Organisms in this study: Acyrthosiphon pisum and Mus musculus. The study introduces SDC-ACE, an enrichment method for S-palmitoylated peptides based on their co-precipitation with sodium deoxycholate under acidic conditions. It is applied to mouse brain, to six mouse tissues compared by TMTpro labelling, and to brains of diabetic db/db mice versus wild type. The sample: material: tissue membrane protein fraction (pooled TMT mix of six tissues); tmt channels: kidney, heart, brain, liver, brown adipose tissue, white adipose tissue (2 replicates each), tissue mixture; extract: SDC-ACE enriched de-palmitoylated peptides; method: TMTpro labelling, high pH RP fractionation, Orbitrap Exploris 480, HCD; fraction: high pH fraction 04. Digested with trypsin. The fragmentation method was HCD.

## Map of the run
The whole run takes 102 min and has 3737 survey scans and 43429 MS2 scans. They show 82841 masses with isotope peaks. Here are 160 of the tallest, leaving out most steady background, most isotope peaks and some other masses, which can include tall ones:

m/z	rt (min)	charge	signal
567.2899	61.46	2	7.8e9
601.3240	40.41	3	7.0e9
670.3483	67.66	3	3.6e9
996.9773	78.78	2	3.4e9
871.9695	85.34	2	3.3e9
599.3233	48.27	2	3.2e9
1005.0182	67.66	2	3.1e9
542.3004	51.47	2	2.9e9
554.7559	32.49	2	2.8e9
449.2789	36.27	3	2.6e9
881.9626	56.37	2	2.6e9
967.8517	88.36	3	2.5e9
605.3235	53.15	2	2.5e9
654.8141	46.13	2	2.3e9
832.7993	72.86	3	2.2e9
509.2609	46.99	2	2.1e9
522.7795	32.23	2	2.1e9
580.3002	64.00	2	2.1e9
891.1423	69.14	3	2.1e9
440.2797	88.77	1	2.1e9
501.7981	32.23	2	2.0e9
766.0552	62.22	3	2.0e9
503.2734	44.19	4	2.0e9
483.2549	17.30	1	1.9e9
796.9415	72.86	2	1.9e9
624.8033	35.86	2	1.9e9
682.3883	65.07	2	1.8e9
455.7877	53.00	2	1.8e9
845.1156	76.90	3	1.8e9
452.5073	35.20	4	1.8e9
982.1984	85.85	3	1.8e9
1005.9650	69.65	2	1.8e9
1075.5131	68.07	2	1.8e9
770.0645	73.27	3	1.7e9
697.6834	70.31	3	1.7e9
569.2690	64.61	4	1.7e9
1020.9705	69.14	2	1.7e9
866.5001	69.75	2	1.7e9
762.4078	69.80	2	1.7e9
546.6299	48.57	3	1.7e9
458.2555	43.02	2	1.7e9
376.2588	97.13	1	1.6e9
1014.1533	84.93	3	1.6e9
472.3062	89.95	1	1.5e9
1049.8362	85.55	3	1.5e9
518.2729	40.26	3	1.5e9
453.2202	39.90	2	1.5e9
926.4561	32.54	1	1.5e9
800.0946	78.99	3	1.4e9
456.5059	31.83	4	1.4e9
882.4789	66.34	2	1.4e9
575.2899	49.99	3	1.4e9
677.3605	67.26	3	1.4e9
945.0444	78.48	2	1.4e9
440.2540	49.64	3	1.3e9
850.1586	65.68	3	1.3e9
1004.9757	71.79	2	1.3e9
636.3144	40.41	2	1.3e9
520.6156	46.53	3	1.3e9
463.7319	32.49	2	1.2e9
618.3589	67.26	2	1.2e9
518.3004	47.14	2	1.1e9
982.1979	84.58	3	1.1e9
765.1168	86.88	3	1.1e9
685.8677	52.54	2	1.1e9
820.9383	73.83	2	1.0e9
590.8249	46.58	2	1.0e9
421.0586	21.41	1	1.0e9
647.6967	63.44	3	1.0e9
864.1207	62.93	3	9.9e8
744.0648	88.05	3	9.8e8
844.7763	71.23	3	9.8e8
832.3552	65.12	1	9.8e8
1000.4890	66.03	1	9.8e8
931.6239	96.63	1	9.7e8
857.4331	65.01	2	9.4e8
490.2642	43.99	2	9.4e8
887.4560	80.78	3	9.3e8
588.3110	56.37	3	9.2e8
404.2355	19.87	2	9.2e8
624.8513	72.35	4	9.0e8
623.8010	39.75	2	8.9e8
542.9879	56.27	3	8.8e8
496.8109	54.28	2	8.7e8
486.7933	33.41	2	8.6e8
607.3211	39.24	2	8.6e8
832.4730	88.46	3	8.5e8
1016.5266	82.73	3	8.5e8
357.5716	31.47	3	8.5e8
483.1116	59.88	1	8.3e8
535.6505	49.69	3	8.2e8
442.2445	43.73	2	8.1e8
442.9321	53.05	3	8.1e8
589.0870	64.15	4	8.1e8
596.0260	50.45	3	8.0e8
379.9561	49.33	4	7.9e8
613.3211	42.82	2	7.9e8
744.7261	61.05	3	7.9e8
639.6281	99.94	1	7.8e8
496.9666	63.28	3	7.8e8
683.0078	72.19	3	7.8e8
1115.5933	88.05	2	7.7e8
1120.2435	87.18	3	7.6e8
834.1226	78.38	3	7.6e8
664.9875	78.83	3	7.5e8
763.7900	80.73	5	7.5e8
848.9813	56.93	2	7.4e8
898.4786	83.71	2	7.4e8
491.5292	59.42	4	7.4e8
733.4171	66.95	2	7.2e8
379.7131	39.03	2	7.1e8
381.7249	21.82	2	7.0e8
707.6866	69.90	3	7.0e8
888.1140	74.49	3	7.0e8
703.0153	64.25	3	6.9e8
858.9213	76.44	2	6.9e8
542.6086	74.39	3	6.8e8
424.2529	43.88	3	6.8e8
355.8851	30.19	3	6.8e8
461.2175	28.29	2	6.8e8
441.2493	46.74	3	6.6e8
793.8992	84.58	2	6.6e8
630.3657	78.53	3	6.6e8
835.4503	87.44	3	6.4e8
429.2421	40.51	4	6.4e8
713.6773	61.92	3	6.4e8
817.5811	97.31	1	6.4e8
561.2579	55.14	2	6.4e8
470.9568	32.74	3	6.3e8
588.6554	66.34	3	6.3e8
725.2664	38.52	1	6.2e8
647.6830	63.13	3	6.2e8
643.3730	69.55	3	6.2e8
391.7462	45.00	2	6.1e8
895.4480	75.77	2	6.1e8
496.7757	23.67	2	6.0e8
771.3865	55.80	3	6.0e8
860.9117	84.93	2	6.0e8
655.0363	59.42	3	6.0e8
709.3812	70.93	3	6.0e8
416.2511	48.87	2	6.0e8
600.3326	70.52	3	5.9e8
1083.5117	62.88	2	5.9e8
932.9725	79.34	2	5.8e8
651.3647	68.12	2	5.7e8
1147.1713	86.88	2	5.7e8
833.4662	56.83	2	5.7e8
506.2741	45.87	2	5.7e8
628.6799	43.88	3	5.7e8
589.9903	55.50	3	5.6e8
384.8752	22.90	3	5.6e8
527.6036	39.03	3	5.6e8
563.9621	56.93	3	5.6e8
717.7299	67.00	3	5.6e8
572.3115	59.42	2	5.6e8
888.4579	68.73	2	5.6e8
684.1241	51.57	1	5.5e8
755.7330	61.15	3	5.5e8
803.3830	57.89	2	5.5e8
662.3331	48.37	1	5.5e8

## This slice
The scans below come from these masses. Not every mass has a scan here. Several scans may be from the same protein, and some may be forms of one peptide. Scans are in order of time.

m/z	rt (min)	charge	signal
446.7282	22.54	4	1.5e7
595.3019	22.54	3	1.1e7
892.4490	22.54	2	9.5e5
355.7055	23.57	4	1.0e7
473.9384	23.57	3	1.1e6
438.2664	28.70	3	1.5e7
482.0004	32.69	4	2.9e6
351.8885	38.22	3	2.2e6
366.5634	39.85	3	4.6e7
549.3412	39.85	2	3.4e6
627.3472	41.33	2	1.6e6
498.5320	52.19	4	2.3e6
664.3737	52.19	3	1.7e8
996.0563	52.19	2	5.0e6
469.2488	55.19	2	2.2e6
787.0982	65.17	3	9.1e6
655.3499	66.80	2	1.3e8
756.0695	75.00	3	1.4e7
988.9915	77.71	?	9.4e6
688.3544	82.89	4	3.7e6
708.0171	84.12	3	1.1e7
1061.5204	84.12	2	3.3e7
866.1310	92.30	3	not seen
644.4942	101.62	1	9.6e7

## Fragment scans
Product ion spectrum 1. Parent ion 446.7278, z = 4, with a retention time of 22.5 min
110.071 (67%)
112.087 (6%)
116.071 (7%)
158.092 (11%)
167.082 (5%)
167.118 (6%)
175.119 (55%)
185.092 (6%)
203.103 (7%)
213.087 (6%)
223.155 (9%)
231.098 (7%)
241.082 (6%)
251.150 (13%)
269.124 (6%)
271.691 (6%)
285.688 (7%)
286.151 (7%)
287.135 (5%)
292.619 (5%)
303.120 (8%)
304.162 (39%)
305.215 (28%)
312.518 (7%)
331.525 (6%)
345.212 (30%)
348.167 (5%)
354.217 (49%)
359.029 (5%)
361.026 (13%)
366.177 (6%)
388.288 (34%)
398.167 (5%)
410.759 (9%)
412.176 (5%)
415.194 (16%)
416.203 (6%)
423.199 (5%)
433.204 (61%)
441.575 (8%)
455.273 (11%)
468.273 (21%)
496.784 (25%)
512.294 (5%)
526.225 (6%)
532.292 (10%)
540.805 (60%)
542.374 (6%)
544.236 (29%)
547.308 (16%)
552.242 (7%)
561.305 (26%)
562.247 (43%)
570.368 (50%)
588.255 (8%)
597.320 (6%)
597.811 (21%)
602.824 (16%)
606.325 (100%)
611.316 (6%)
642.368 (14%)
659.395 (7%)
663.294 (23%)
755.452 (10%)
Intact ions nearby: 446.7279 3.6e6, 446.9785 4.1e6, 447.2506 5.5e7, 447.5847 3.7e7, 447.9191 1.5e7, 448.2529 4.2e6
Best match: K(tmtpro)HHLDGETEEER (more likely than not) / (tmtpro)-KHHLDGETEEER (less likely)
The peaks do not settle the modification site.
Ion assignments (best match): 110.071 imm. H | 112.087 imm. R-NH3 | 158.092 y1-NH3 | 175.119 y1 | 203.103 internal ET-CO | 213.087 internal ET-H2O | 223.155 internal HL-CO | 231.098 internal ET | 251.150 internal HL | 285.688 b2++ | 286.151 y2-H2O | 287.135 y2-NH3 | 304.162 y2 | 305.215 intact tag | 312.518 b5+++ | 331.525 b6+++ | 345.212 b3-H2O++ | 354.217 b3++ | 366.177 internal HLD | 410.759 b4++ | 415.194 y3-H2O | 423.199 internal HLDG | 433.204 y3 | 468.273 b5++ | 496.784 b6++ | 542.374 a2 | 544.236 y4-H2O | 561.305 b7++ | 562.247 y4 | 570.368 b2 | 602.824 b8-H2O++ | 663.294 y5

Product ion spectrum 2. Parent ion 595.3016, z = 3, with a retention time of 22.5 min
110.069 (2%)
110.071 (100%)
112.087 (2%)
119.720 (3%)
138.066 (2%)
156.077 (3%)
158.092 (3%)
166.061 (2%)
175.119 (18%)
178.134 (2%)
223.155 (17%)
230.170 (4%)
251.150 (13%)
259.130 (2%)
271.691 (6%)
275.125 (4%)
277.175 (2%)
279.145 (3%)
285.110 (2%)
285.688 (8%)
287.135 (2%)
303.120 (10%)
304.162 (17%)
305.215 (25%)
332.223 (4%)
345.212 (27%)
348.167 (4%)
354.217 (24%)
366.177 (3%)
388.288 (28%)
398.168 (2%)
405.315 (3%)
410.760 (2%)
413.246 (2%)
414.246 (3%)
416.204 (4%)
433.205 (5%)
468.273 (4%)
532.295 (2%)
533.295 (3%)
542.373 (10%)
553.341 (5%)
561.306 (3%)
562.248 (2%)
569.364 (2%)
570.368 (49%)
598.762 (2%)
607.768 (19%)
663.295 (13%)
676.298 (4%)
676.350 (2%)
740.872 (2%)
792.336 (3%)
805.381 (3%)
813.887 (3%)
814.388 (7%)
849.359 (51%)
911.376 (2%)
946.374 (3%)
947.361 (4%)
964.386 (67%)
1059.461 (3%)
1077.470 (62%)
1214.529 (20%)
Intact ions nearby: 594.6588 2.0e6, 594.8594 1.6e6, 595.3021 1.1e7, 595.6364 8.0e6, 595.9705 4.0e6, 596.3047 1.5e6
Best match: (tmtpro)-KHHLDGETEEER (about even) / K(tmtpro)HHLDGETEEER (about even)
The peaks do not settle the modification site.
Ion assignments (best match): 110.071 imm. H | 112.087 imm. R-NH3 | 158.092 y1-NH3 | 175.119 y1 | 223.155 internal HL-CO | 251.150 internal HL | 275.125 internal HH | 277.175 b2-NH3++ | 285.688 b2++ | 287.135 y2-NH3 | 304.162 y2 | 305.215 intact tag | 345.212 b3-H2O++ | 354.217 b3++ | 366.177 internal HLD | 405.315 a1 | 410.760 b4++ | 433.205 y3 | 468.273 b5++ | 542.373 a2 | 553.341 b2-NH3 | 561.306 b7++ | 562.248 y4 | 570.368 b2 | 598.762 y10-H2O++ | 607.768 y10++ | 663.295 y5 | 676.298 y11++ | 676.350 b9++ | 740.872 b10++ | 792.336 y6 | 849.359 y7 | 946.374 y8-H2O | 947.361 y8-NH3 | 964.386 y8 | 1059.461 y9-H2O | 1077.470 y9 | 1214.529 y10

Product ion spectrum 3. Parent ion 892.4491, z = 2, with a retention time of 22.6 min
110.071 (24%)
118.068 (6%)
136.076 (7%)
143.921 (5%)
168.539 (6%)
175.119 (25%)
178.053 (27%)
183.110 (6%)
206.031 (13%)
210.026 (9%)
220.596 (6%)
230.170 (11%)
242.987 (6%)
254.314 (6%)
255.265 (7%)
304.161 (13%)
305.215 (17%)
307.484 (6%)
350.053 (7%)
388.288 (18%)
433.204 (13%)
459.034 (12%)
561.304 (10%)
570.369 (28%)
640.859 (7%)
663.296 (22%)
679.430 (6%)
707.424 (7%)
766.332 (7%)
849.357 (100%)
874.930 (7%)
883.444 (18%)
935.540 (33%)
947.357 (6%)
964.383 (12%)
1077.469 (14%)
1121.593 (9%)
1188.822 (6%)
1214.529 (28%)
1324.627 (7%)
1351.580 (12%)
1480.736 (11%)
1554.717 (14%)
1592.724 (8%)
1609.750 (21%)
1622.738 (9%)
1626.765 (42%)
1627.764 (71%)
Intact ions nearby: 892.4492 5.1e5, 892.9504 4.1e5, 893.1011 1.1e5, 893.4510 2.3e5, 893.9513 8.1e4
Best match: (tmtpro)-KHHLDGETEEER (more likely than not) / K(tmtpro)HHLDGETEEER (less likely)
The peaks do not settle the modification site.
Ion assignments (best match): 110.071 imm. H | 175.119 y1 | 304.161 y2 | 305.215 intact tag | 433.204 y3 | 561.304 b7++ | 570.369 b2 | 663.296 y5 | 679.430 a3 | 707.424 b3 | 849.357 y7 | 883.444 parent-H2O++ | 935.540 b5 | 947.357 y8-NH3 | 964.383 y8 | 1077.469 y9 | 1121.593 b7 | 1214.529 y10 | 1351.580 y11 | 1480.736 b10

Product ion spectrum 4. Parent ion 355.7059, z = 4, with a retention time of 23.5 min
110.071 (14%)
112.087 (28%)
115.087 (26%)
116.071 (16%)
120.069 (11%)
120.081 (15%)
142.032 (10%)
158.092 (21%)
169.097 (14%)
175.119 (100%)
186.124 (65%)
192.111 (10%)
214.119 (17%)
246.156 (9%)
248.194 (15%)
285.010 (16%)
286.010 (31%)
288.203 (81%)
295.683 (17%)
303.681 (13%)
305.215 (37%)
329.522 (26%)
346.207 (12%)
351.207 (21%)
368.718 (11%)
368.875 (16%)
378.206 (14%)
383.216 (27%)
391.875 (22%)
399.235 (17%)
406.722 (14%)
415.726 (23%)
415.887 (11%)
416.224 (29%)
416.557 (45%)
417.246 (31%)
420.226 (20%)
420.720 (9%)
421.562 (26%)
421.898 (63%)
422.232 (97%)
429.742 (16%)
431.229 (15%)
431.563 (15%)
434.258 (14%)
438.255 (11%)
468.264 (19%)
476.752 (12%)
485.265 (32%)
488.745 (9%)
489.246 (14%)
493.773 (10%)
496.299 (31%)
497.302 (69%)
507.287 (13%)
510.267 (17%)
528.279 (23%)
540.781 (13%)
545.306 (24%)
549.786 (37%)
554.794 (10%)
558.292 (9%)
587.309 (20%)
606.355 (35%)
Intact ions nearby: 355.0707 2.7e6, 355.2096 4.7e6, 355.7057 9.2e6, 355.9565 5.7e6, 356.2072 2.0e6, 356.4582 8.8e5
Best match: (tmtpro)-ERERQELR (almost certain)
Ion assignments: 112.087 imm. R-NH3 | 158.092 y1-NH3 | 175.119 y1 | 288.203 y2 | 295.683 b2++ | 305.215 intact tag | 329.522 y7+++ | 351.207 y5++ | 378.206 b6+++ | 399.235 y3-H2O | 406.722 y6-H2O++ | 415.726 y6++ | 417.246 y3 | 429.742 b4-NH3++ | 434.258 b1 | 438.255 b4++ | 485.265 y7-NH3++ | 493.773 y7++ | 528.279 y4-NH3 | 545.306 y4 | 558.292 b6-NH3++

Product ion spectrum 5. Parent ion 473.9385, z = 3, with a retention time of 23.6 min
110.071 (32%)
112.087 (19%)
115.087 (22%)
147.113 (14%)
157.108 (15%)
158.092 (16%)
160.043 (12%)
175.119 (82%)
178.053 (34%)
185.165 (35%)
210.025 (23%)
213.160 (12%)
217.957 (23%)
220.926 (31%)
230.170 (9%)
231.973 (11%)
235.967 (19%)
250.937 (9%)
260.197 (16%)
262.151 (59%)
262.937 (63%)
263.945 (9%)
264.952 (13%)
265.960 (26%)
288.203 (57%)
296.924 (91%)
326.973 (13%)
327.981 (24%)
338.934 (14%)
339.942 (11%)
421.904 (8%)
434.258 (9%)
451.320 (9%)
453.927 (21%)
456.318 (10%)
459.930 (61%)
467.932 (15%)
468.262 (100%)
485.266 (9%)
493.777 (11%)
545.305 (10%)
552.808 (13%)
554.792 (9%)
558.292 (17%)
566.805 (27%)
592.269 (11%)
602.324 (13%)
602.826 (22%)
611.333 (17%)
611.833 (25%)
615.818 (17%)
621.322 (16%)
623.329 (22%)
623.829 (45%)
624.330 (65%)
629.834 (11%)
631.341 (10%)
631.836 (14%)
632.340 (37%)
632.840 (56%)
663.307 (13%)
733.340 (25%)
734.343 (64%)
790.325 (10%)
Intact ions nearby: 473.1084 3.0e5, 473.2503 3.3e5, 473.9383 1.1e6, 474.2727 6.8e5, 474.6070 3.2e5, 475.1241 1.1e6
The same neutral mass as scan 4, at another charge and at about the same time. Recurring here: that scan's b1, y1, y2, y4 and y7++.
Best match: (tmtpro)-ERERQELR (highly likely)
Ion assignments: 112.087 imm. R-NH3 | 157.108 y1-H2O | 158.092 y1-NH3 | 175.119 y1 | 288.203 y2 | 434.258 b1 | 467.932 parent-H2O+++ | 468.262 parent-NH3+++ | 485.266 y7-NH3++ | 493.777 y7++ | 545.305 y4 | 558.292 b6-NH3++ | 566.805 b6++

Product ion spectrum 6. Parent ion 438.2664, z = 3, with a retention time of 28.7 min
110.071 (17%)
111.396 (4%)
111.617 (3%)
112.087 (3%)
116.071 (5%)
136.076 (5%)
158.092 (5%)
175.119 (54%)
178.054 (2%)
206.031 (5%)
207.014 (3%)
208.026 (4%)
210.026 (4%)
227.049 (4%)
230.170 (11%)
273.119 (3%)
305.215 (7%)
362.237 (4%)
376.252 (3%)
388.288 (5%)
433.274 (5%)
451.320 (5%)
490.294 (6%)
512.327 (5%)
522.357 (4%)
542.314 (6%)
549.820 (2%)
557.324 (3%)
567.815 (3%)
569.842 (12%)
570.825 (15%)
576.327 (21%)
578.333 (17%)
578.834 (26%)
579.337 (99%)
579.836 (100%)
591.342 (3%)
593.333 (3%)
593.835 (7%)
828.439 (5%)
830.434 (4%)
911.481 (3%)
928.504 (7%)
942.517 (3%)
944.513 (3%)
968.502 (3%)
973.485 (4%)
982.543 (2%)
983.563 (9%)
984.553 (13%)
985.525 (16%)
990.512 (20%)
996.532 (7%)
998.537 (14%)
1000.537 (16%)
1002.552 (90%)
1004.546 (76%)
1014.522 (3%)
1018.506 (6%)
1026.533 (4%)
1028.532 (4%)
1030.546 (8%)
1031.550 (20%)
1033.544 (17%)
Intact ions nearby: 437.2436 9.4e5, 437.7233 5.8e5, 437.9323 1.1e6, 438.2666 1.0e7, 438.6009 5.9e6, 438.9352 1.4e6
Best match: (tmtpro)-GAGTK(tmtpro)DR (highly likely)
Ion assignments: 112.087 imm. R-NH3 | 158.092 y1-NH3 | 175.119 y1 | 273.119 y2-NH3 | 305.215 intact tag | 362.237 b1 | 433.274 b2 | 490.294 b3 | 512.327 b5++ | 569.842 b6++ | 591.342 b4

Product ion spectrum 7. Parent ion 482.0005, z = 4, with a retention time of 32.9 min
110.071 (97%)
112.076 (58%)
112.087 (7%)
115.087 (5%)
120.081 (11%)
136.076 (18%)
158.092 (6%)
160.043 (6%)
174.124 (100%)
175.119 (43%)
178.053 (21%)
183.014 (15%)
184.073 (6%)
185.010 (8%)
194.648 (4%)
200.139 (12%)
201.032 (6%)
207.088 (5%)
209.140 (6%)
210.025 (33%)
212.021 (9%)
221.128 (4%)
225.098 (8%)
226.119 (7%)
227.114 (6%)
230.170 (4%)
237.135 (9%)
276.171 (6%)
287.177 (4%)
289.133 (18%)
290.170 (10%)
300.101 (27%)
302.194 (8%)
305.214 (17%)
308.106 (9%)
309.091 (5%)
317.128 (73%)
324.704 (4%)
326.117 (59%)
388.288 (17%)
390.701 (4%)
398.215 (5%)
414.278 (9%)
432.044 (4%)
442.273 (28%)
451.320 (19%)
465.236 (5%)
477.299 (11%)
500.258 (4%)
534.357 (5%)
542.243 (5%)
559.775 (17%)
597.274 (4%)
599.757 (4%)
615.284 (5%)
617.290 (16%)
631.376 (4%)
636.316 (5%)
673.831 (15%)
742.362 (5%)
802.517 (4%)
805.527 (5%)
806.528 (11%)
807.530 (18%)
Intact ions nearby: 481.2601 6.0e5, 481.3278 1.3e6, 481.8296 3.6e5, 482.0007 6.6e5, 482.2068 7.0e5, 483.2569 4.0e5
Best match: (tmtpro)-HHLDGETEEERIR (almost certain)
Ion assignments: 110.071 imm. H | 112.087 imm. R-NH3 | 158.092 y1-NH3 | 175.119 y1 | 287.177 y4++ | 290.170 b2++ | 305.214 intact tag | 414.278 a1 | 442.273 b1 | 559.775 y9++ | 617.290 y10++ | 673.831 y11++ | 742.362 y12++

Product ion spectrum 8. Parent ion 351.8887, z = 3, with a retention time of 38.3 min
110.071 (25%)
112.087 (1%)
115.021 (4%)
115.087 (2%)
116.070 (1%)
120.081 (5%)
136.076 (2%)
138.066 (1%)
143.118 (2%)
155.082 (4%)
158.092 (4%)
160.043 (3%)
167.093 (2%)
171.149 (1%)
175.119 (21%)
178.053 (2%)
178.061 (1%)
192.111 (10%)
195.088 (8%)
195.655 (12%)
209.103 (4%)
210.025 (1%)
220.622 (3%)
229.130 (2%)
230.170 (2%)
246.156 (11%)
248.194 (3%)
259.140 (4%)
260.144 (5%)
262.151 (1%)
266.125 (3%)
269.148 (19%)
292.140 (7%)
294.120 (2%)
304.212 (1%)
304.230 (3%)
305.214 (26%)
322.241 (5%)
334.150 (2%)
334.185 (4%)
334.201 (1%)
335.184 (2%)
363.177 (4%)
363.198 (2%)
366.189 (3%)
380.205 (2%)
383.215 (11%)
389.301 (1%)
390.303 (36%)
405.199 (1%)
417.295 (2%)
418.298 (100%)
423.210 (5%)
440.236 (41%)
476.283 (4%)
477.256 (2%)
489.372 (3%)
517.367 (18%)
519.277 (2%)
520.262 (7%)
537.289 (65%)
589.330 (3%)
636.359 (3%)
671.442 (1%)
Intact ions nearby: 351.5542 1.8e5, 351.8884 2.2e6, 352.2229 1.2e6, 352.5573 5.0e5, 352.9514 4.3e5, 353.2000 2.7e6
Best match: (tmtpro)-IVPGHAR (almost certain)
Ion assignments: 110.071 imm. H | 112.087 imm. R-NH3 | 155.082 internal PG | 158.092 y1-NH3 | 167.093 internal GH-CO | 175.119 y1 | 192.111 y3++ | 195.088 internal GH | 209.103 internal HA | 220.622 y4++ | 229.130 y2-NH3 | 246.156 y2 | 266.125 internal GHA | 269.148 y5++ | 292.140 internal PGH | 305.214 intact tag | 363.177 internal PGHA | 366.189 y3-NH3 | 383.215 y3 | 390.303 a1 | 418.298 b1 | 423.210 y4-NH3 | 440.236 y4 | 489.372 a2 | 517.367 b2 | 520.262 y5-NH3 | 537.289 y5 | 636.359 y6 | 671.442 b4

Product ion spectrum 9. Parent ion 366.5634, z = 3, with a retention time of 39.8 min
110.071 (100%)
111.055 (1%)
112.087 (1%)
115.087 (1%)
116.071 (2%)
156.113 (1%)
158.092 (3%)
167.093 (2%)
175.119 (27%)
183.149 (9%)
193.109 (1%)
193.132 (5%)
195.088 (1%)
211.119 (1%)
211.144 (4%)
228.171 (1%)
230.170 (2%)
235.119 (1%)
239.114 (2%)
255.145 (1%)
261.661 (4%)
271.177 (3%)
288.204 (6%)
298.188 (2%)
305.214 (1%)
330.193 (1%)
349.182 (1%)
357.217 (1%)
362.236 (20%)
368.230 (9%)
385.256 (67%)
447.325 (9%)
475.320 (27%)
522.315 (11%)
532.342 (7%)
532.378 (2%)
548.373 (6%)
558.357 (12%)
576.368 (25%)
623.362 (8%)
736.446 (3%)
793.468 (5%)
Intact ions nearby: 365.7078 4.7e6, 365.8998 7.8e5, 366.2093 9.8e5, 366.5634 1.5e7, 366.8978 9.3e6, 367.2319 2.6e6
Best match: (tmtpro)-GLTHPIR (almost certain)
Ion assignments: 110.071 imm. H | 112.087 imm. R-NH3 | 158.092 y1-NH3 | 175.119 y1 | 183.149 internal PI-CO | 193.132 y3++ | 211.119 internal TH-CO | 211.144 internal PI | 235.119 internal HP | 239.114 internal TH | 261.661 y4++ | 271.177 y2-NH3 | 288.204 y2 | 305.214 intact tag | 357.217 b4++ | 362.236 b1 | 368.230 y3-NH3 | 385.256 y3 | 447.325 a2 | 475.320 b2 | 522.315 y4 | 548.373 a3 | 558.357 b3-H2O | 576.368 b3 | 623.362 y5 | 736.446 y6

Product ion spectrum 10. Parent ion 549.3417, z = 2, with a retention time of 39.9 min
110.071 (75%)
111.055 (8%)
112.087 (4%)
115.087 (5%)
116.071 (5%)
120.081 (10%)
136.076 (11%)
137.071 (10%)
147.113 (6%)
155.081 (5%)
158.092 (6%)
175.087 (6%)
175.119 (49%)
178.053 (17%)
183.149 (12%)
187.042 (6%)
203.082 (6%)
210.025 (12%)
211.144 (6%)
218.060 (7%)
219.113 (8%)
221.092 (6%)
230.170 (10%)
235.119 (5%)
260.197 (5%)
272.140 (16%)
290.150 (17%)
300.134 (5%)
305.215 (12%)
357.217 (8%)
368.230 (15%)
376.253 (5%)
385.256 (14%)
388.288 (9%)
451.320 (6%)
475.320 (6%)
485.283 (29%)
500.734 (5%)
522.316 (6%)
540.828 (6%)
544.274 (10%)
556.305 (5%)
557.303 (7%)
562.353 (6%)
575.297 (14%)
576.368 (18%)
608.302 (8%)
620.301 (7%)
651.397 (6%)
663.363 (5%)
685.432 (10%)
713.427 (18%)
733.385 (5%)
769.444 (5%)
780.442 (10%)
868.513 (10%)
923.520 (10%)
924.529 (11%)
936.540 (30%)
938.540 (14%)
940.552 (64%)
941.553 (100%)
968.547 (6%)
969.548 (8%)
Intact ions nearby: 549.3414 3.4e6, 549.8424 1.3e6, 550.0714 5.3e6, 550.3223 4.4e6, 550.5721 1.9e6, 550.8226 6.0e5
Same neutral mass as scan 9, at another charge and at about the same time. Recurring here: scan 9's b2, b3, b4++, y1, y3 and y4.
Best match: (tmtpro)-GLTHPIR (highly likely)
Ion assignments: 110.071 imm. H | 112.087 imm. R-NH3 | 158.092 y1-NH3 | 175.119 y1 | 305.215 intact tag | 357.217 b4++ | 368.230 y3-NH3 | 385.256 y3 | 475.320 b2 | 522.316 y4 | 540.828 parent-NH3++ | 576.368 b3 | 685.432 a4 | 713.427 b4

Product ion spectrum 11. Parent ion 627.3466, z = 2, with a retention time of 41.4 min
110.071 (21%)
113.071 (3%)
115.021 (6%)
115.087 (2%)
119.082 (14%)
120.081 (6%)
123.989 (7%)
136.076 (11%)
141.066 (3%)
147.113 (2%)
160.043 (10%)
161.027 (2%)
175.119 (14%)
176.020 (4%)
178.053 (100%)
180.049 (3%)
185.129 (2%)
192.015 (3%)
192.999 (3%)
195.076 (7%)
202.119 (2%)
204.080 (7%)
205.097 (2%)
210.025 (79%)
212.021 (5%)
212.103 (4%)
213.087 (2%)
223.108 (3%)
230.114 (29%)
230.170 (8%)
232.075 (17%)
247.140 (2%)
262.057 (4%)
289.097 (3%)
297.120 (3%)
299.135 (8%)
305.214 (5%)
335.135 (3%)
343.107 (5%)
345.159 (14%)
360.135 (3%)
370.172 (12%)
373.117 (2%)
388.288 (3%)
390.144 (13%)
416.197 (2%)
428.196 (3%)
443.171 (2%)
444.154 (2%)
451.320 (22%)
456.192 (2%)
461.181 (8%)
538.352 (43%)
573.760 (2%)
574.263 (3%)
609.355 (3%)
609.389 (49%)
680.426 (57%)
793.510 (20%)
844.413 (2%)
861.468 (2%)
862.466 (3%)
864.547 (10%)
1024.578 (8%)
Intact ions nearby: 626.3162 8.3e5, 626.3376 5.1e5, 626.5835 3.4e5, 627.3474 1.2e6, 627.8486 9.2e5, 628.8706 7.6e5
Best match: TQC(cam)ALAASK(tmtpro) (almost certain)
Ion assignments: 202.119 a2 | 212.103 b2-H2O | 213.087 b2-NH3 | 230.114 b2 | 305.214 intact tag | 345.159 internal C(cam)AL | 360.135 internal QC(cam)A | 373.117 b3-NH3 | 390.144 b3 | 416.197 internal C(cam)ALA | 443.171 b4-H2O | 444.154 b4-NH3 | 451.320 y1 | 461.181 b4 | 538.352 y2 | 574.263 b5 | 609.389 y3 | 680.426 y4 | 793.510 y5 | 864.547 y6 | 1024.578 y7

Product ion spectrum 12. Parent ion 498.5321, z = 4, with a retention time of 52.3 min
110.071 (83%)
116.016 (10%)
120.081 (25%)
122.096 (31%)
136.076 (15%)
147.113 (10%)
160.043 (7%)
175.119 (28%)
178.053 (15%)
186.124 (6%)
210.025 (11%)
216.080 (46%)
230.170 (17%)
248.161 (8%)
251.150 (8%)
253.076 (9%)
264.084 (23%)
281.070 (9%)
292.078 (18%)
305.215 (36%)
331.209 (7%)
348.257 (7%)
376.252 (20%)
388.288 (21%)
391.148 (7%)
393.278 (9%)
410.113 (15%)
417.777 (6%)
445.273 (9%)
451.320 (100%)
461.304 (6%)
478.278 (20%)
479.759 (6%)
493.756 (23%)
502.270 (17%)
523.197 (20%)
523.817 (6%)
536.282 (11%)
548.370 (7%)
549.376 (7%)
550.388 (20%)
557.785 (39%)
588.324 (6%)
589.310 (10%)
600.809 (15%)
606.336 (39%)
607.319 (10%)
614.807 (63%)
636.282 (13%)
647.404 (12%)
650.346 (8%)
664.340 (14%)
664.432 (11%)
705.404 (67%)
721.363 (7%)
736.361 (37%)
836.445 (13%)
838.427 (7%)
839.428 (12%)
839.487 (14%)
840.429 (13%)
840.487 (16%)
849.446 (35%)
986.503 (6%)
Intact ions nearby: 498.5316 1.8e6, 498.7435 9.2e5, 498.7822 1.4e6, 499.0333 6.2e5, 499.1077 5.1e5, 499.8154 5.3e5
Best match: (tmtpro)-AC(cam)AELHQNVNVK(tmtpro) (almost certain)
Ion assignments: 110.071 imm. H | 251.150 internal LH | 305.215 intact tag | 348.257 a1 | 376.252 b1 | 451.320 y1 | 493.756 b6++ | 536.282 b2 | 550.388 y2 | 557.785 b7++ | 589.310 b3-H2O | 607.319 b3 | 614.807 b8++ | 647.404 y3-NH3 | 664.340 b9++ | 664.432 y3 | 721.363 b10++ | 736.361 b4 | 849.446 b5 | 986.503 b6

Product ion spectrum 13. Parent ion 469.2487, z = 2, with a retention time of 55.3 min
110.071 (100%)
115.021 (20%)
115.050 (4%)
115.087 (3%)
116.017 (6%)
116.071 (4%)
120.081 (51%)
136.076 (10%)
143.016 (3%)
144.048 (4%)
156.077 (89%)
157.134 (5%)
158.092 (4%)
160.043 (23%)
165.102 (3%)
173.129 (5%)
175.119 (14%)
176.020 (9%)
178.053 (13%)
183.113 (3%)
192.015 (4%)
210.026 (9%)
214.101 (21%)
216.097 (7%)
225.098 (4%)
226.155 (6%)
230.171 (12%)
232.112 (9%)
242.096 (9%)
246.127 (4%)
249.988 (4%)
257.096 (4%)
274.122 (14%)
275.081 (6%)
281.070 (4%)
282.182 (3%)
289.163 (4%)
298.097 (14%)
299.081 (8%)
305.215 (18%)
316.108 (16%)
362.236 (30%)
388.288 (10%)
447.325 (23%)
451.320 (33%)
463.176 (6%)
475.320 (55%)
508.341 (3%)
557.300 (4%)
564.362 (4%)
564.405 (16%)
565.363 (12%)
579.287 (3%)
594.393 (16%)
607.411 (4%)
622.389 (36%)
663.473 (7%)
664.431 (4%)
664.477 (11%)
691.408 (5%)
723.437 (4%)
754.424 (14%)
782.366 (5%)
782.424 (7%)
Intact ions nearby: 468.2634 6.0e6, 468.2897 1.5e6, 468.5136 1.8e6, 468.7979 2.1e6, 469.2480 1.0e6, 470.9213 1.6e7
Best match: (ac)-SDAGGGK(tmtpro) (more likely than not)
Ion assignments: 305.215 intact tag | 451.320 y1 | 508.341 y2 | 565.363 y3 | 622.389 y4

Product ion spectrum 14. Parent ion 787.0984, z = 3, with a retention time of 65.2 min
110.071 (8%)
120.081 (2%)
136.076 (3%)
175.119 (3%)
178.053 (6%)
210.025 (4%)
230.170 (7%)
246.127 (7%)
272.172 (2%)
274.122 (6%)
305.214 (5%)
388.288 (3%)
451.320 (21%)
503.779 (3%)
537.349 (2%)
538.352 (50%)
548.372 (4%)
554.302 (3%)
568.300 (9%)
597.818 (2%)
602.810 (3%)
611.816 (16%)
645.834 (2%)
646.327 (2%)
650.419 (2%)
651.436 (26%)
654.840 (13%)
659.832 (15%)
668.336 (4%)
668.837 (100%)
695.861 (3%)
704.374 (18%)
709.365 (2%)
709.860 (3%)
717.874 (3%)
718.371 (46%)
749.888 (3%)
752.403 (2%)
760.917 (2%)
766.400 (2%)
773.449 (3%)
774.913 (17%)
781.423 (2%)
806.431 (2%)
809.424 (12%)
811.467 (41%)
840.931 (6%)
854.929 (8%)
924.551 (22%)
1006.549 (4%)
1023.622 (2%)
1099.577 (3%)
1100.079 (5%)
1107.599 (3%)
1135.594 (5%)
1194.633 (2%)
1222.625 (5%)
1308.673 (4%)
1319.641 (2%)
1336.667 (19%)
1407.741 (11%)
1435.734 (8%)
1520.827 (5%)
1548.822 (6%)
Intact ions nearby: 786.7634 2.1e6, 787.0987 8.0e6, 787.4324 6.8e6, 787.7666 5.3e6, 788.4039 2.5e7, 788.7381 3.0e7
Best match: (tmtpro)-RETVSEESNVLC(cam)LSK(tmtpro) (almost certain)
Ion assignments: 246.127 internal LC(cam)-CO | 274.122 internal LC(cam) | 305.214 intact tag | 451.320 y1 | 503.779 b6++ | 538.352 y2 | 568.300 b7++ | 602.810 b8-H2O++ | 611.816 b8++ | 651.436 y3 | 659.832 b9-H2O++ | 668.837 b9++ | 709.365 b10-H2O++ | 709.860 b10-NH3++ | 718.371 b10++ | 766.400 b11-NH3++ | 773.449 b4-NH3 | 774.913 b11++ | 781.423 parent-NH3+++ | 811.467 y4 | 854.929 b12++ | 924.551 y5 | 1006.549 b6 | 1023.622 y6 | 1107.599 a7 | 1135.594 b7 | 1194.633 a8 | 1222.625 b8 | 1308.673 a9 | 1319.641 b9-NH3 | 1336.667 b9 | 1407.741 a10 | 1435.734 b10 | 1520.827 a11 | 1548.822 b11

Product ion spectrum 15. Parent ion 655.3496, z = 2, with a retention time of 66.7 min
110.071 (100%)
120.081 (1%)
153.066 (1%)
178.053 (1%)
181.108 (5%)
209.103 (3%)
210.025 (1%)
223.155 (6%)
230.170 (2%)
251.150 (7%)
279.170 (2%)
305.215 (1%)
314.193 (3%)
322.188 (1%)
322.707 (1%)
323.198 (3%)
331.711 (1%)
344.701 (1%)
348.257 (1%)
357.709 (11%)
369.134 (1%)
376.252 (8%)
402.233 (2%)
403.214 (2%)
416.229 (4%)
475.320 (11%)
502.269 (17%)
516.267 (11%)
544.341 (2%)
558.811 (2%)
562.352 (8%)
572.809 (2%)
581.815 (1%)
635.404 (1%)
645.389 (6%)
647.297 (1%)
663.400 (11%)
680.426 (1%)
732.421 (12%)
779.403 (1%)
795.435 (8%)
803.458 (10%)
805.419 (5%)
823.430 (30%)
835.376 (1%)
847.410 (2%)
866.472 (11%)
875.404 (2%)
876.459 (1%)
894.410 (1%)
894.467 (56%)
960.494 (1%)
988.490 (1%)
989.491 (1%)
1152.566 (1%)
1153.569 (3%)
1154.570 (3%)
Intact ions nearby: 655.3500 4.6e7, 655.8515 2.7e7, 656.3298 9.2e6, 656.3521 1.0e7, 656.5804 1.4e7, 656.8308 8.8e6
Best match: (tmtpro)-AVSTC(cam)AHLF (almost certain)
Ion assignments: 110.071 imm. H | 120.081 imm. F | 181.108 internal AH-CO | 209.103 internal AH | 223.155 internal HL-CO | 251.150 internal HL | 279.170 y2 | 305.215 intact tag | 322.188 internal AHL | 348.257 a1 | 369.134 internal C(cam)AH | 376.252 b1 | 416.229 y3 | 475.320 b2 | 516.267 b7++ | 544.341 b3-H2O | 562.352 b3 | 572.809 b8++ | 635.404 a4 | 645.389 b4-H2O | 647.297 y5 | 663.400 b4 | 795.435 a5 | 805.419 b5-H2O | 823.430 b5 | 835.376 y7 | 866.472 a6 | 876.459 b6-H2O | 894.467 b6

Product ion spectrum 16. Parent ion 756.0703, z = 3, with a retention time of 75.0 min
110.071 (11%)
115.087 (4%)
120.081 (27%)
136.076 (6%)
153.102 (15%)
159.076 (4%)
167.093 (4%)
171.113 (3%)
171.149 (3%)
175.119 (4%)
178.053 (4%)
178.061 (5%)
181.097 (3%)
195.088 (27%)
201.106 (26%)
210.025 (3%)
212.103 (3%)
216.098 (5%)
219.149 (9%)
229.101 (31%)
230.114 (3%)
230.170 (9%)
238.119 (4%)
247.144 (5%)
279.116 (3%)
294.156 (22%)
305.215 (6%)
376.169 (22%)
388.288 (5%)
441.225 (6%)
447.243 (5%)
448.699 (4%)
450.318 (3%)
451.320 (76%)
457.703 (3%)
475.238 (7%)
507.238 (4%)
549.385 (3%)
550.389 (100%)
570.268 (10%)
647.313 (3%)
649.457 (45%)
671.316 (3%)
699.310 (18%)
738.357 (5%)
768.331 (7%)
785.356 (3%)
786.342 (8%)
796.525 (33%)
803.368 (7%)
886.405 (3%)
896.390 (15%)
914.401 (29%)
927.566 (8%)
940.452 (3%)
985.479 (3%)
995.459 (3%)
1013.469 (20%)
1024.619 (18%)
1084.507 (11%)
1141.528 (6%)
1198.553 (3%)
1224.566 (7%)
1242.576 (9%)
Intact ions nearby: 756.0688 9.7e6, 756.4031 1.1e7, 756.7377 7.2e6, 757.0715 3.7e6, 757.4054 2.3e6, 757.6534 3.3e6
Best match: GHVFEESQVAGTPMFVVK(tmtpro) (almost certain)
Ion assignments: 110.071 imm. H | 120.081 imm. F | 159.076 internal GT | 167.093 a2 | 171.113 internal VA | 195.088 b2 | 201.106 internal PM-CO | 212.103 internal AGT-H2O | 216.098 internal SQ | 219.149 internal VF-CO | 229.101 internal PM | 230.114 internal AGT | 247.144 internal VF | 279.116 internal MF | 294.156 b3 | 305.215 intact tag | 376.169 internal PMF | 441.225 b4 | 448.699 b8-H2O++ | 451.320 y1 | 457.703 b8++ | 475.238 internal PMFV | 507.238 b9++ | 550.389 y2 | 570.268 b5 | 649.457 y3 | 671.316 a6 | 699.310 b6 | 768.331 b7-H2O | 786.342 b7 | 796.525 y4 | 886.405 a8 | 896.390 b8-H2O | 914.401 b8 | 927.566 y5 | 985.479 a9 | 995.459 b9-H2O | 1013.469 b9 | 1024.619 y6 | 1084.507 b10 | 1141.528 b11 | 1224.566 b12-H2O | 1242.576 b12

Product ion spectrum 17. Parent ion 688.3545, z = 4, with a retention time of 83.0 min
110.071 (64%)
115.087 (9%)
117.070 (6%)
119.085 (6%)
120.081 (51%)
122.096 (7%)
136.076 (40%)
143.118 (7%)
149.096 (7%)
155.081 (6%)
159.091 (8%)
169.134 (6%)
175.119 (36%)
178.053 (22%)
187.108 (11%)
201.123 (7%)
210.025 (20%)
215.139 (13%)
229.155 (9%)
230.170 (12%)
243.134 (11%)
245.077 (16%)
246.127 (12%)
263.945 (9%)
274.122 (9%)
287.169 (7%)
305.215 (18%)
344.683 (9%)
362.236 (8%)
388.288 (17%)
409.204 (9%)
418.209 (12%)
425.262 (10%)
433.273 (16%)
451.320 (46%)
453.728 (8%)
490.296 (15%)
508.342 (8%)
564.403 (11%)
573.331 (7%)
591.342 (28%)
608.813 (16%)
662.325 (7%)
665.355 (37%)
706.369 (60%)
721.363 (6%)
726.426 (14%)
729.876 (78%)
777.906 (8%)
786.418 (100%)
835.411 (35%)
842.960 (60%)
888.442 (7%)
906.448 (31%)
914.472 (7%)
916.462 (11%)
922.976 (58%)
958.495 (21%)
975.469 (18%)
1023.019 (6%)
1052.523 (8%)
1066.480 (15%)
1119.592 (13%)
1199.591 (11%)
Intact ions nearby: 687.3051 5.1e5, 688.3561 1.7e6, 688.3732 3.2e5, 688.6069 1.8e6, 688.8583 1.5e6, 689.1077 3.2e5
Best match: (tmtpro)-GAGTDEAC(cam)LIEIFASRSNEHIR (almost certain)
Ion assignments: 110.071 imm. H | 120.081 imm. F | 175.119 y1 | 215.139 internal IE-CO | 243.134 internal IE | 245.077 internal DE | 246.127 internal C(cam)L-CO | 274.122 internal C(cam)L | 305.215 intact tag | 362.236 b1 | 425.262 y3 | 433.273 b2 | 490.296 b3 | 573.331 b4-H2O | 591.342 b4 | 608.813 y10++ | 665.355 y11++ | 706.369 b5 | 721.363 y12-NH3++ | 729.876 y12++ | 777.906 y13-NH3++ | 786.418 y13++ | 835.411 b6 | 842.960 y14++ | 888.442 b7-H2O | 906.448 b7 | 922.976 y15++ | 958.495 y16++ | 1023.019 y17++ | 1052.523 y9-NH3 | 1066.480 b8 | 1199.591 y10-NH3

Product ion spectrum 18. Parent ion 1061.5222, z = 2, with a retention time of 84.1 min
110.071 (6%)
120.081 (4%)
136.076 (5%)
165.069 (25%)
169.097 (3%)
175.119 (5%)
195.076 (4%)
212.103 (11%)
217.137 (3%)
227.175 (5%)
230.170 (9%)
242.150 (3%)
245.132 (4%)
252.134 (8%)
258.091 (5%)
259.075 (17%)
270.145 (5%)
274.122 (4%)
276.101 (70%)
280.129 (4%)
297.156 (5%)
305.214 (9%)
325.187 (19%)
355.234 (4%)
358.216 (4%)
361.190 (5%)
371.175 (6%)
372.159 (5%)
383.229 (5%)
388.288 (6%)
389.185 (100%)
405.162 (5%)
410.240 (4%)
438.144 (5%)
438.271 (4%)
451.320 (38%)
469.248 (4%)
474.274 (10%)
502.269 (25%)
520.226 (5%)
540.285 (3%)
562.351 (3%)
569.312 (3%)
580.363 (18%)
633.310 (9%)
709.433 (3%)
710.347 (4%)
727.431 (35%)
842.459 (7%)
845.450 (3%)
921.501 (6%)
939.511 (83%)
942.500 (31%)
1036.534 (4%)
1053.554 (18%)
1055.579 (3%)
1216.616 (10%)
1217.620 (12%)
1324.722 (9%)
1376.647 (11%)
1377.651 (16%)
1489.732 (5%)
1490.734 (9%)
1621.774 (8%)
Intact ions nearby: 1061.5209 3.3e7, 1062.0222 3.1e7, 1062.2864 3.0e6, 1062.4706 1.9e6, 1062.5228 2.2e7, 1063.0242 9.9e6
Best match: M(ox)QLIMLC(cam)YNPDFEK(tmtpro) (almost certain)
Ion assignments: 120.081 imm. F | 136.076 imm. Y | 212.103 b2-CH4SO | 217.137 internal IM-CO | 227.175 internal LI | 242.150 internal QL | 245.132 internal IM | 258.091 b2-H2O | 259.075 b2-NH3 | 274.122 internal LC(cam) | 276.101 b2 | 305.214 intact tag | 325.187 b3-CH4SO | 355.234 internal QLI | 358.216 internal LIM | 361.190 a3 | 371.175 b3-H2O | 372.159 b3-NH3 | 389.185 b3 | 405.162 internal MLC(cam) | 438.144 internal C(cam)YN | 438.271 b4-CH4SO | 451.320 y1 | 474.274 a4 | 502.269 b4 | 562.351 y2-H2O | 569.312 b5-CH4SO | 580.363 y2 | 633.310 b5 | 727.431 y3 | 842.459 y4 | 921.501 y5-H2O | 939.511 y5 | 1036.534 y6-NH3 | 1053.554 y6 | 1216.616 y7 | 1217.620 y7 M+1 | 1376.647 y8 | 1377.651 y8 M+1 | 1489.732 y9

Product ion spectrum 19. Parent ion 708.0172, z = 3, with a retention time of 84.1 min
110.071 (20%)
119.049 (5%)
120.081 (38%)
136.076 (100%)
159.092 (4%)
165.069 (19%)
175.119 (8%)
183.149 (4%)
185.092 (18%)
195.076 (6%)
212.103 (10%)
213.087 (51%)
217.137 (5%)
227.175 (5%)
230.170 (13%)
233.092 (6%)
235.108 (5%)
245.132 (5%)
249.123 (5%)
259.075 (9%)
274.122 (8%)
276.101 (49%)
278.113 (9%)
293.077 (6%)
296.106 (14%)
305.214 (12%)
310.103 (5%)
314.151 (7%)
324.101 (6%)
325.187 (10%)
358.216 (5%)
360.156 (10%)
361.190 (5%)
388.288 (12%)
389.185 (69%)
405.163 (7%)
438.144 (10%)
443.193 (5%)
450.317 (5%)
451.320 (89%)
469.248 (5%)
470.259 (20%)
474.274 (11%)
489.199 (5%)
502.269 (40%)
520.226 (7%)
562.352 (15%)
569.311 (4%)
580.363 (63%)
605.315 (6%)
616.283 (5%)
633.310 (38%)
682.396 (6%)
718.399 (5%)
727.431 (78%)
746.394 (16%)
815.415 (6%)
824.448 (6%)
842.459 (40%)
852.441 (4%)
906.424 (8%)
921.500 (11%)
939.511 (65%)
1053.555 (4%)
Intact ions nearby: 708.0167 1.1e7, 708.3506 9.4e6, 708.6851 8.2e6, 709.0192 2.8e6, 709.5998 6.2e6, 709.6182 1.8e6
The same neutral mass as scan 18, at another charge and at about the same time. Recurring here: that scan's b4, b5, y1, y2, y3, y4, y5 and y6.
Best match: M(ox)QLIMLC(cam)YNPDFEK(tmtpro) (almost certain)
Ion assignments: 120.081 imm. F | 136.076 imm. Y | 185.092 internal PD-CO | 212.103 b2-CH4SO | 213.087 internal PD | 217.137 internal IM-CO | 227.175 internal LI | 245.132 internal IM | 259.075 b2-NH3 | 274.122 internal LC(cam) | 276.101 b2 | 278.113 internal YN | 296.106 internal C(cam)Y-CO | 305.214 intact tag | 324.101 internal C(cam)Y | 325.187 b3-CH4SO | 358.216 internal LIM | 360.156 internal PDF | 361.190 a3 | 389.185 b3 | 405.163 internal MLC(cam) | 438.144 internal C(cam)YN | 451.320 y1 | 470.259 y5++ | 474.274 a4 | 489.199 internal PDFE | 502.269 b4 | 562.352 y2-H2O | 569.311 b5-CH4SO | 580.363 y2 | 605.315 a5 | 616.283 b5-NH3 | 633.310 b5 | 682.396 b6-CH4SO | 718.399 a6 | 727.431 y3 | 746.394 b6 | 824.448 y4-H2O | 842.459 y4 | 906.424 b7 | 921.500 y5-H2O | 939.511 y5 | 1053.555 y6

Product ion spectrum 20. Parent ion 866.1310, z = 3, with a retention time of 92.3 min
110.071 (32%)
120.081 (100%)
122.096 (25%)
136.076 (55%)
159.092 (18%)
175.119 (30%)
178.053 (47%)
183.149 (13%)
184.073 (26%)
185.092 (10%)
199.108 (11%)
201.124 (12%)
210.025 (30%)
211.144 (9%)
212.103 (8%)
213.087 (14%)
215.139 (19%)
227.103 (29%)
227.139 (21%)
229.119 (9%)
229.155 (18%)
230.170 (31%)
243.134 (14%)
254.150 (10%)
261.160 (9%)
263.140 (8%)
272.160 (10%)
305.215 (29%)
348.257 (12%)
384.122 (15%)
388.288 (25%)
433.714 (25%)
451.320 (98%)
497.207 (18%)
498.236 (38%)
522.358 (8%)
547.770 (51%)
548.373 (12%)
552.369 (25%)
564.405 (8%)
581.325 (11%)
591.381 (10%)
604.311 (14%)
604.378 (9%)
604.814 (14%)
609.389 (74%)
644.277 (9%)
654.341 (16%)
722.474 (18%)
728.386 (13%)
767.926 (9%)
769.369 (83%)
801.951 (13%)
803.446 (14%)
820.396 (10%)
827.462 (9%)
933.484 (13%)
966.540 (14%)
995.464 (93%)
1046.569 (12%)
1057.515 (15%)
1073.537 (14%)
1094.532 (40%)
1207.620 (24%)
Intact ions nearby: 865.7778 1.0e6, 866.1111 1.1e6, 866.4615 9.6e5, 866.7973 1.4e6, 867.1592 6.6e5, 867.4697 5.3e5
Best match: (tmtpro)-YADDPEVLFYLDELGTK(tmtpro) (almost certain)
Ion assignments: 120.081 imm. F | 136.076 imm. Y | 185.092 internal DP-CO | 199.108 internal PE-CO | 201.124 internal EV-CO | 213.087 internal DP | 215.139 internal EL-CO | 227.103 internal PE | 229.119 internal EV | 243.134 internal EL | 254.150 internal LGT-H2O | 261.160 internal LF | 272.160 internal LGT | 305.215 intact tag | 451.320 y1 | 552.369 y2 | 591.381 y3-H2O | 609.389 y3 | 654.341 b3 | 722.474 y4 | 769.369 b4 | 966.540 y6 | 995.464 b6 | 1094.532 b7 | 1207.620 b8

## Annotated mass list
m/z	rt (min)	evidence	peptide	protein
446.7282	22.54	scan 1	K(tmtpro)HHLDGETEEER (site uncertain)	Gstm1
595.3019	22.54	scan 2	(tmtpro)-KHHLDGETEEER (site uncertain)	Gstm1
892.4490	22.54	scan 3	(tmtpro)-KHHLDGETEEER (site uncertain)	Gstm1
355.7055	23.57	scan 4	(tmtpro)-ERERQELR	Vps35 (or a close relative)
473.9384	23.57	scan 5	(tmtpro)-ERERQELR	Vps35 (or a close relative)
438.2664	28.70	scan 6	(tmtpro)-GAGTK(tmtpro)DR	Anxa11
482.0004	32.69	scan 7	(tmtpro)-HHLDGETEEERIR	Gstm1
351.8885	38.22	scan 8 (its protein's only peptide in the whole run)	(tmtpro)-IVPGHAR	Sema4c (rests on one peptide)
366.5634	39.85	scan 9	(tmtpro)-GLTHPIR	Gstm1
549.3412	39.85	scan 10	(tmtpro)-GLTHPIR	Gstm1
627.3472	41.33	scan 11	TQC(cam)ALAASK(tmtpro)	Vps35
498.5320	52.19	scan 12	(tmtpro)-AC(cam)AELHQNVNVK(tmtpro)	Vps35
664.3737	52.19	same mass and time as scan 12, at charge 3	(tmtpro)-AC(cam)AELHQNVNVK(tmtpro)	Vps35
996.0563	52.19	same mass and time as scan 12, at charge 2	(tmtpro)-AC(cam)AELHQNVNVK(tmtpro)	Vps35
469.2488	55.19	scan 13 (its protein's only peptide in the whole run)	(ac)-SDAGGGK(tmtpro) (uncertain)	Tef, if the peptide is right (rests on one peptide)
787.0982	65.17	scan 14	(tmtpro)-RETVSEESNVLC(cam)LSK(tmtpro)	Eef2
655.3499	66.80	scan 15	(tmtpro)-AVSTC(cam)AHLF	Vps35
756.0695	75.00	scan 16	GHVFEESQVAGTPMFVVK(tmtpro)	Eef2
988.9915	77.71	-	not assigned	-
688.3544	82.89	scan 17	(tmtpro)-GAGTDEAC(cam)LIEIFASRSNEHIR	Anxa11
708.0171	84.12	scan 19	M(ox)QLIMLC(cam)YNPDFEK(tmtpro)	Gstm1
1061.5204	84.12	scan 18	M(ox)QLIMLC(cam)YNPDFEK(tmtpro)	Gstm1
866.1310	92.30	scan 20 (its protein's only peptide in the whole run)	(tmtpro)-YADDPEVLFYLDELGTK(tmtpro)	Col6a6 (rests on one peptide)
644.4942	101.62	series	likely an ethoxylated polymer, in a series 44.026 Da apart in neutral mass	-

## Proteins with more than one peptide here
- Scans 1, 2, 3, 7, 9, 10, 18 and 19: 4 peptides of Glutathione S-transferase Mu 1 (Gstm1, P10649). These scans cover residues 12-18, 83-96 and 109-122 of its 218 residues.
- Scans 4, 5, 11, 12 and 15: 4 peptides of Vacuolar protein sorting-associated protein 35 (Vps35, Q9EQH3). These scans cover residues 210-217, 285-296, 651-659 and 669-677 of its 796 residues. 1 of the peptides could also come from a close relative.
- Scans 6 and 17: 2 peptides of Annexin A11 (Anxa11, P97384). These scans cover residues 285-306 and 444-450 of its 503 residues.
- Scans 14 and 16: 2 peptides of Elongation factor 2 (Eef2, P58252). These scans cover residues 580-594 and 768-785 of its 858 residues.